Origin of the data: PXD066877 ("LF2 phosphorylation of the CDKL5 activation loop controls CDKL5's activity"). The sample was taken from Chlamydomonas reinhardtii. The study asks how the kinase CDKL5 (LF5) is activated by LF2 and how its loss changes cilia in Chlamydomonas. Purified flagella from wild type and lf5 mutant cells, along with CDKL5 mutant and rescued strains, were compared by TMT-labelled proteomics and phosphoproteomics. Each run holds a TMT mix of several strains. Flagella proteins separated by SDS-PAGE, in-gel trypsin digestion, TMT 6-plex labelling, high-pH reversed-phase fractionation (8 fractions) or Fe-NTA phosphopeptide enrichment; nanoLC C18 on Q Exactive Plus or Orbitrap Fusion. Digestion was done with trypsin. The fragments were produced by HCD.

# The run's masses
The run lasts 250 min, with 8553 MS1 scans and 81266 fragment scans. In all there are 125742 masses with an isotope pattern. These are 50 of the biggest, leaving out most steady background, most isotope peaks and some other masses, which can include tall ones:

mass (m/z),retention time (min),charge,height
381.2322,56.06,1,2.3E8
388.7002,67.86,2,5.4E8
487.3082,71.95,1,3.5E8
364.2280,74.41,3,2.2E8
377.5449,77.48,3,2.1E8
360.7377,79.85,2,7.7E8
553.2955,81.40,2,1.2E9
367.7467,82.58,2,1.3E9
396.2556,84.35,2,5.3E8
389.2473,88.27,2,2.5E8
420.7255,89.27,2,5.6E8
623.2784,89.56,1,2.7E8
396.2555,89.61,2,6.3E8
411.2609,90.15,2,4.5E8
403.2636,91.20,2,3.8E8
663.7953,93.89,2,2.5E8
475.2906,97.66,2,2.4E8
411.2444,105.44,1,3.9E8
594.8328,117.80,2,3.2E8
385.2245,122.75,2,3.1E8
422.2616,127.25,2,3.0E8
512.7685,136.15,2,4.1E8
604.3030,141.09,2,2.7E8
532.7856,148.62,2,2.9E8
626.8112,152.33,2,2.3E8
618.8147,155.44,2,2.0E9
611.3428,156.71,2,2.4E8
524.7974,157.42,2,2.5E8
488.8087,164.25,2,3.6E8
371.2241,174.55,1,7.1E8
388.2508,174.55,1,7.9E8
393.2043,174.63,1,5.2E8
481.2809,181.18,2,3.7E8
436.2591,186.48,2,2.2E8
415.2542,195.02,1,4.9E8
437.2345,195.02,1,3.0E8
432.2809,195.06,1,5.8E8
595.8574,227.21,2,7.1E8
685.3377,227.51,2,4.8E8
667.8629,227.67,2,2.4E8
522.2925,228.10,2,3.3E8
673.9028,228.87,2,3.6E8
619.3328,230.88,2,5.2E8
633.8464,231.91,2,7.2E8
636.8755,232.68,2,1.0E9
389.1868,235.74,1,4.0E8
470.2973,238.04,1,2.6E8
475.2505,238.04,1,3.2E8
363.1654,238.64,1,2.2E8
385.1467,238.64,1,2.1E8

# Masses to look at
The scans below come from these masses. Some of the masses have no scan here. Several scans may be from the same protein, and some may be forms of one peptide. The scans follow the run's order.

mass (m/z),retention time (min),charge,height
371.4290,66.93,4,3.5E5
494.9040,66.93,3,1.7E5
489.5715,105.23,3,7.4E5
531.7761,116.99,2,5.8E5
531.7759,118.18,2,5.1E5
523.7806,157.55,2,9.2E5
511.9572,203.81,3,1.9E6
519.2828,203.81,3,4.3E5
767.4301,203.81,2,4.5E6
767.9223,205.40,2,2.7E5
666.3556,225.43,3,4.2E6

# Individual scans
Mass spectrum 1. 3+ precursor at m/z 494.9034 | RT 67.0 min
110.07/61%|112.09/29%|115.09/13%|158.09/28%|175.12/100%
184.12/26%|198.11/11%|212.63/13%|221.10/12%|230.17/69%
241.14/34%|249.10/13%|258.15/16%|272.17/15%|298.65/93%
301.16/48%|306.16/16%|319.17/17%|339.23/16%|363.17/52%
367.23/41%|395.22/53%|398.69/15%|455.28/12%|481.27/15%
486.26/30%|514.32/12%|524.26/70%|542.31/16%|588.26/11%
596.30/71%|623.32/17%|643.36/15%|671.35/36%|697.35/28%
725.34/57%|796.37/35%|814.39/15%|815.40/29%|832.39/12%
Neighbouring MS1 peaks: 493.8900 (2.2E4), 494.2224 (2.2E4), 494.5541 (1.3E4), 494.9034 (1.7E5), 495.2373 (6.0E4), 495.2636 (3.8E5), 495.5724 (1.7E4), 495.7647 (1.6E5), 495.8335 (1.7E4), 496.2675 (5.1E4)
Ion assignments:
110.07	immonium H
112.09	immonium R-NH3
158.09	y1-NH3
175.12	y1
184.12	b1++
212.63	b2++
230.17	cleaved tag
241.14	b3++
258.15	y2-CH4SO
298.65	b4++
339.23	a1
363.17	b5++
367.23	b1
395.22	y3-CH4SO
398.69	b6++
481.27	b3
524.26	y4-CH4SO
588.26	y4
596.30	b4
623.32	y5-CH4SO
697.35	a5
725.34	b5
796.37	b6
Assignment: (tmt)-HGGDEAVEHM(ox)R, 95%
Source protein: PhoD-like phosphatase domain-containing protein (CHLRE_01g045150v5, A0A2K3E7N7)

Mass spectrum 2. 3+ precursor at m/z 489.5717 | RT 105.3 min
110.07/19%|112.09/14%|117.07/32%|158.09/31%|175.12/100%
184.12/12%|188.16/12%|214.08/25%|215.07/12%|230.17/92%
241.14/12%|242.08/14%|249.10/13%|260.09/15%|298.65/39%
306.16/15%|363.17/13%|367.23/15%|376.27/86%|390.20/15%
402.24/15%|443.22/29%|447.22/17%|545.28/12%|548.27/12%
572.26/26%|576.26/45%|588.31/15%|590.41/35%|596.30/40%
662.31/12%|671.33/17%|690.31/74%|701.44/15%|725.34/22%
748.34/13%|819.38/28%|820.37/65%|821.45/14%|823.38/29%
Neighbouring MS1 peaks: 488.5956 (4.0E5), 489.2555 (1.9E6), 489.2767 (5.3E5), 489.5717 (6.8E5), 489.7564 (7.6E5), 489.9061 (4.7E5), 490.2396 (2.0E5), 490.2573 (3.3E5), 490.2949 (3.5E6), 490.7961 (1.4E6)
Against scan 1, the neutral mass is about 16.00 Da lighter. The peaks in common include that scan's b1, b1++, b3++, b4, b4++, b5, b5++ and y1. Moved by the same mass: scan 1's y4 to 572.26.
Ion assignments:
110.07	immonium H
112.09	immonium R-NH3
158.09	y1-NH3
175.12	y1
184.12	b1++
230.17	cleaved tag
241.14	b3++
298.65	b4++
306.16	y2
363.17	b5++
367.23	b1
443.22	y3
572.26	y4
596.30	b4
671.33	y5
725.34	b5
Assignment: (tmt)-HGGDEAVEHMR, 99%
Source protein: PhoD-like phosphatase domain-containing protein (CHLRE_01g045150v5, A0A2K3E7N7)

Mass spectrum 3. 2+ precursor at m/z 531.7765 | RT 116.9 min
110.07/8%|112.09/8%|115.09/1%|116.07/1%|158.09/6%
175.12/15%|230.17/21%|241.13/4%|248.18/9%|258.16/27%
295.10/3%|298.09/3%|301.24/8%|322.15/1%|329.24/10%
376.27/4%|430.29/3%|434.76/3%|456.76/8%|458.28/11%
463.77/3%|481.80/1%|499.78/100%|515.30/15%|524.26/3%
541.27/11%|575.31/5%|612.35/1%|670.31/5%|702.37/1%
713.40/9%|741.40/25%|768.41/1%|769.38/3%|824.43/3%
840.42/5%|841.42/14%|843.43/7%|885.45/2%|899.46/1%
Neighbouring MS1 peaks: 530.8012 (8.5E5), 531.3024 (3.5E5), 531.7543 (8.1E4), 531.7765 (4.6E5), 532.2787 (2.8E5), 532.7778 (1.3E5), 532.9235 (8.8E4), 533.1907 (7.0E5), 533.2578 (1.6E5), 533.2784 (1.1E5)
Ion assignments:
112.09	immonium R-NH3
158.09	y1-NH3
175.12	y1
230.17	cleaved tag
258.16	y2-CH4SO
301.24	a1
322.15	y2
329.24	b1
430.29	a2
458.28	b2
499.78	prec-CH4SO++
515.30	b3
541.27	y5-CH4SO
612.35	b4
670.31	y6-CH4SO
713.40	a5
741.40	b5
824.43	b6-CH4SO
Assignment: (tmt)-VEGPEM(ox)R, 99%
Source protein: Flagellar associated protein (CHLRE_03g145387v5, A0A2K3DV98)

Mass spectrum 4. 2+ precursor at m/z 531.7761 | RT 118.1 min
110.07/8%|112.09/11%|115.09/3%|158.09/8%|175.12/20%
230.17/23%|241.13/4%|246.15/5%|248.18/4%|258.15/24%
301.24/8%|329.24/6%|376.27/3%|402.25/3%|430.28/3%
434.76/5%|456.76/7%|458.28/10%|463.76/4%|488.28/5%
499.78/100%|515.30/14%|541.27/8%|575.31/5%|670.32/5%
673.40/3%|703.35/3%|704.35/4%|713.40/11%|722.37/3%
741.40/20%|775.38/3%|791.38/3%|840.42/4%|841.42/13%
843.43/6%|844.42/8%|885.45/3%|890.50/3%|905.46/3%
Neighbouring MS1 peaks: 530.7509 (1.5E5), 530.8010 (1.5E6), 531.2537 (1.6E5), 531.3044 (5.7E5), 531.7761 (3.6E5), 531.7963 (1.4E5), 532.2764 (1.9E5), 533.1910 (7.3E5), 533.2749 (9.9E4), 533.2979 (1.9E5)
Same precursor as scan 3. Shared peaks include scan 3's b1, b2, b3, b5 and y1.
Ion assignments:
112.09	immonium R-NH3
158.09	y1-NH3
175.12	y1
230.17	cleaved tag
258.15	y2-CH4SO
301.24	a1
329.24	b1
430.28	a2
458.28	b2
499.78	prec-CH4SO++
515.30	b3
541.27	y5-CH4SO
670.32	y6-CH4SO
713.40	a5
741.40	b5
Assignment: (tmt)-VEGPEM(ox)R, 98%
Source protein: Flagellar associated protein (CHLRE_03g145387v5, A0A2K3DV98)

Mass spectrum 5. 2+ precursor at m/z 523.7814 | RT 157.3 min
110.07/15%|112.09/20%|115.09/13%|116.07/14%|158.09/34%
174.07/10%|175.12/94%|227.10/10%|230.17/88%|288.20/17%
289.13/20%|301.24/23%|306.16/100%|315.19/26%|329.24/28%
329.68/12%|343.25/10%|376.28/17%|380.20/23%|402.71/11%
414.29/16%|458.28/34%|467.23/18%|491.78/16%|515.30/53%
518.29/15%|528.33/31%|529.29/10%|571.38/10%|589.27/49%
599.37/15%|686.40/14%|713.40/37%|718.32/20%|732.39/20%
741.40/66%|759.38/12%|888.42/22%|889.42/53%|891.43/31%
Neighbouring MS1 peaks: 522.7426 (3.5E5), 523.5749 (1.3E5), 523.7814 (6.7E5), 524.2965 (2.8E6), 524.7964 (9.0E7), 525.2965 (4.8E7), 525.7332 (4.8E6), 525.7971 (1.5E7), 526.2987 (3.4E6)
Against scan 4, this peptide measures about 15.99 Da lighter. The peaks in common include that scan's b1, b2, b3, b5 and y1.
Ion assignments:
112.09	immonium R-NH3
158.09	y1-NH3
175.12	y1
227.10	PE internal
230.17	cleaved tag
289.13	y2-NH3
301.24	a1
306.16	y2
329.24	b1
458.28	b2
515.30	b3
589.27	y5
713.40	a5
718.32	y6
741.40	b5
Assignment: (tmt)-VEGPEMR, 95%
Source protein: Flagellar associated protein (CHLRE_03g145387v5, A0A2K3DV98)

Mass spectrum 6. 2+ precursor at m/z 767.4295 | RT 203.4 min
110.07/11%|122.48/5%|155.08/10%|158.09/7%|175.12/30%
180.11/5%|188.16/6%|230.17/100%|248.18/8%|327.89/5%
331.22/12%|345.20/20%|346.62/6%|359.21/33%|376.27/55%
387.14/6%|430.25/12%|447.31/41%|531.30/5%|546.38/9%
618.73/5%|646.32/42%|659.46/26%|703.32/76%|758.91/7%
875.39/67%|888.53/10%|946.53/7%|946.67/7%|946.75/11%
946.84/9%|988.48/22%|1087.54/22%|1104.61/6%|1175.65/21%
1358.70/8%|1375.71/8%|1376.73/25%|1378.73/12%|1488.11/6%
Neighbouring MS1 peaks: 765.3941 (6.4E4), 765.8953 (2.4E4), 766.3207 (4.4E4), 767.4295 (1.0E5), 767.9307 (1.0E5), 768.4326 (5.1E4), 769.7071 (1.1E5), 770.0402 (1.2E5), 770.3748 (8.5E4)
Ion assignments:
230.17	cleaved tag
331.22	a1
359.21	b1
376.27	y1
430.25	b2
447.31	y2
531.30	b3
546.38	y3
646.32	b4
659.46	y4
758.91	prec-NH3++
875.39	b6
888.53	y6
988.48	b7
1087.54	b8
1104.61	y8
1175.65	y9
Assignment: (tmt)-EATDNDLVAK(tmt), 99%
Source protein: PhoD-like phosphatase domain-containing protein (CHLRE_01g045150v5, A0A2K3E7N7)

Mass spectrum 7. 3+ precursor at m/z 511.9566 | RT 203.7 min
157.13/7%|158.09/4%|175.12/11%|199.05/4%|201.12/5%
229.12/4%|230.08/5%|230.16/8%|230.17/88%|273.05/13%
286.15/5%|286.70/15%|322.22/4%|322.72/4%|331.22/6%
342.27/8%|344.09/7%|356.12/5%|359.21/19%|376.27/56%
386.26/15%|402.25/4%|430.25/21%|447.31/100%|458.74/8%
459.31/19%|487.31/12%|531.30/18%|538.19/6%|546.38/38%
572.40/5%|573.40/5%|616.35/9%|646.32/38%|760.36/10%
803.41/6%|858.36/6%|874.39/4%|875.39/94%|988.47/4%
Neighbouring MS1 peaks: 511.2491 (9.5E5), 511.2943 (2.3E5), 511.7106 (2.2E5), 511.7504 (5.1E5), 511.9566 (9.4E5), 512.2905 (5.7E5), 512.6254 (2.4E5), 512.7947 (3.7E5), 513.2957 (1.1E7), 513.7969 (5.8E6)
Same neutral mass as scan 6, at another charge and at about the same time. The peaks in common include that scan's b2, b3, b4, b6, b7, y1, y2 and y3.
Ion assignments:
201.12	DL-CO internal
229.12	DL internal
230.08	DN internal
230.17	cleaved tag
331.22	a1
359.21	b1
376.27	y1
402.25	a2
430.25	b2
447.31	y2
531.30	b3
546.38	y3
646.32	b4
760.36	b5
858.36	b6-NH3
875.39	b6
988.47	b7
Assignment: (tmt)-EATDNDLVAK(tmt), 99%
Source protein: PhoD-like phosphatase domain-containing protein (CHLRE_01g045150v5, A0A2K3E7N7)

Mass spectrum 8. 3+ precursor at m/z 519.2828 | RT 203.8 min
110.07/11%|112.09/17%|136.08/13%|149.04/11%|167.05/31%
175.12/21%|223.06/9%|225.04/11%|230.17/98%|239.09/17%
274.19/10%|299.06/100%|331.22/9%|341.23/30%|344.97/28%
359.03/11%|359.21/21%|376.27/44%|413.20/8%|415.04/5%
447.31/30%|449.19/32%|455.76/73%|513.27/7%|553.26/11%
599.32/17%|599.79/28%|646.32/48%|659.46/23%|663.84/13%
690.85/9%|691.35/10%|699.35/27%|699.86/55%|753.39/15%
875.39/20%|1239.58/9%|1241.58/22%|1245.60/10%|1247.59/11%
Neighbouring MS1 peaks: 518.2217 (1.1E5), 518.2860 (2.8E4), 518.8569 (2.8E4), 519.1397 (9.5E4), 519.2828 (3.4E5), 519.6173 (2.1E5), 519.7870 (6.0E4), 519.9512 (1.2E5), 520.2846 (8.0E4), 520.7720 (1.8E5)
Against scan 7, this peptide measures about 21.98 Da heavier. Shared peaks include scan 7's b1, b4, y1 and y2.
Ion assignments:
230.17	cleaved tag
331.22	a1
359.21	b1
376.27	y1
447.31	y2
455.76	y6++
513.27	y7++
599.32	y9++
646.32	b4
659.46	y4
Assignment: (tmt)-EATDNDLVAK(tmt) and a sodium ion in place of a proton (+21.982 Da), position not fixed by the fragments, 90%
Source protein: PhoD-like phosphatase domain-containing protein (CHLRE_01g045150v5, A0A2K3E7N7)

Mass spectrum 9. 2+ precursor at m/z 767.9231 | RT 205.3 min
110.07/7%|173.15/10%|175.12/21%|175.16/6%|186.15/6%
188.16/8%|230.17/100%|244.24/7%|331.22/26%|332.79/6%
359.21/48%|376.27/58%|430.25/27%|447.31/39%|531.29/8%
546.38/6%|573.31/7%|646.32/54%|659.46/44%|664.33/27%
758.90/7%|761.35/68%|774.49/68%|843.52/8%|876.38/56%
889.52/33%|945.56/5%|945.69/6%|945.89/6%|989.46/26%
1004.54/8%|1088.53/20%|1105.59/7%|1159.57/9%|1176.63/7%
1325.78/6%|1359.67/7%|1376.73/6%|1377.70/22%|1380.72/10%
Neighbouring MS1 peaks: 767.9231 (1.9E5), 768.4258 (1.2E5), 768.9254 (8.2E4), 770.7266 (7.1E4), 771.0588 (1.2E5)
Relative to scan 7, the neutral mass is about 0.98 Da heavier. Shared peaks include that scan's b1, b2, b3, b4, y1, y2 and y3. Moved by the same mass: scan 7's b5 to 761.35, b6 to 876.38, b7 to 989.46.
Ion assignments:
230.17	cleaved tag
331.22	a1
359.21	b1
376.27	y1
430.25	b2
447.31	y2
531.29	b3
546.38	y3
646.32	b4
659.46	y4
761.35	b5
774.49	y5
876.38	b6
889.52	y6
989.46	b7
1004.54	y7
1088.53	b8
1105.59	y8
1159.57	b9
1176.63	y9
Assignment: (tmt)-EATDN(deam)DLVAK(tmt), 99%
Source protein: PhoD-like phosphatase domain-containing protein (CHLRE_01g045150v5, A0A2K3E7N7)

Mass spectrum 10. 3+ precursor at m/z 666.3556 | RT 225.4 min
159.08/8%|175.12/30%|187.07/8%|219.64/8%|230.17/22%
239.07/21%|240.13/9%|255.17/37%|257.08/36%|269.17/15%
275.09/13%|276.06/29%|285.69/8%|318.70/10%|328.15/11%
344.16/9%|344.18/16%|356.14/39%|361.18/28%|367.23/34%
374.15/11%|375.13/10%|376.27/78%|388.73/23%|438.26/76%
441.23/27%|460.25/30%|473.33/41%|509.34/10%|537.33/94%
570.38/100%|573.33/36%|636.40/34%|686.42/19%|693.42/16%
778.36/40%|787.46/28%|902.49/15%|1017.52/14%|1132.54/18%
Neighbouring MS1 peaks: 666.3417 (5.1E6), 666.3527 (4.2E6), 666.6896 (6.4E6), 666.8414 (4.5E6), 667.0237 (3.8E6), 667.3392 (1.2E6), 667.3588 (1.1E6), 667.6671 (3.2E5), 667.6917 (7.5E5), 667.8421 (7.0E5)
Ion assignments:
159.08	GT internal
175.12	y1
187.07	AD internal
219.64	b2++
230.17	cleaved tag
269.17	b3++
318.70	b4++
344.16	y3-NH3
361.18	y3
367.23	b1
388.73	b6-H2O++
438.26	b2
460.25	y4
509.34	a3
537.33	b3
573.33	y5
636.40	b4
686.42	y6
693.42	b5
787.46	y7
902.49	y8
1017.52	y9
1132.54	y10
Assignment: (tmt)-HAVVGTADDDTLLVGER, 99%
Source protein: PhoD-like phosphatase domain-containing protein (CHLRE_01g045150v5, A0A2K3E7N7)

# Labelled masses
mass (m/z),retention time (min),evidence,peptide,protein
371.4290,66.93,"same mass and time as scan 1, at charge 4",(tmt)-HGGDEAVEHM(ox)R,PhoD-like phosphatase domain-containing protein (A0A2K3E7N7)
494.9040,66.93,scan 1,(tmt)-HGGDEAVEHM(ox)R,PhoD-like phosphatase domain-containing protein (A0A2K3E7N7)
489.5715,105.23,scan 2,(tmt)-HGGDEAVEHMR,PhoD-like phosphatase domain-containing protein (A0A2K3E7N7)
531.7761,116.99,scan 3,(tmt)-VEGPEM(ox)R,Flagellar associated protein (A0A2K3DV98)
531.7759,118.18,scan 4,(tmt)-VEGPEM(ox)R,Flagellar associated protein (A0A2K3DV98)
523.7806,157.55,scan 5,(tmt)-VEGPEMR,Flagellar associated protein (A0A2K3DV98)
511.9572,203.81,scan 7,(tmt)-EATDNDLVAK(tmt),PhoD-like phosphatase domain-containing protein (A0A2K3E7N7)
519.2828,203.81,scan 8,"(tmt)-EATDNDLVAK(tmt), carrying a sodium ion in place of a proton (+21.982 Da) at an undetermined site",PhoD-like phosphatase domain-containing protein (A0A2K3E7N7)
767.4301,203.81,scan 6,(tmt)-EATDNDLVAK(tmt),PhoD-like phosphatase domain-containing protein (A0A2K3E7N7)
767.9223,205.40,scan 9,(tmt)-EATDN(deam)DLVAK(tmt),PhoD-like phosphatase domain-containing protein (A0A2K3E7N7)
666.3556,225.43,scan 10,(tmt)-HAVVGTADDDTLLVGER,PhoD-like phosphatase domain-containing protein (A0A2K3E7N7)

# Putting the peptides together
- Scans 1, 2, 6, 7, 8, 9 and 10: 3 peptides of PhoD-like phosphatase domain-containing protein (CHLRE_01g045150v5, A0A2K3E7N7). These scans cover residues 400-409, 486-496 and 555-571 of its 634 residues.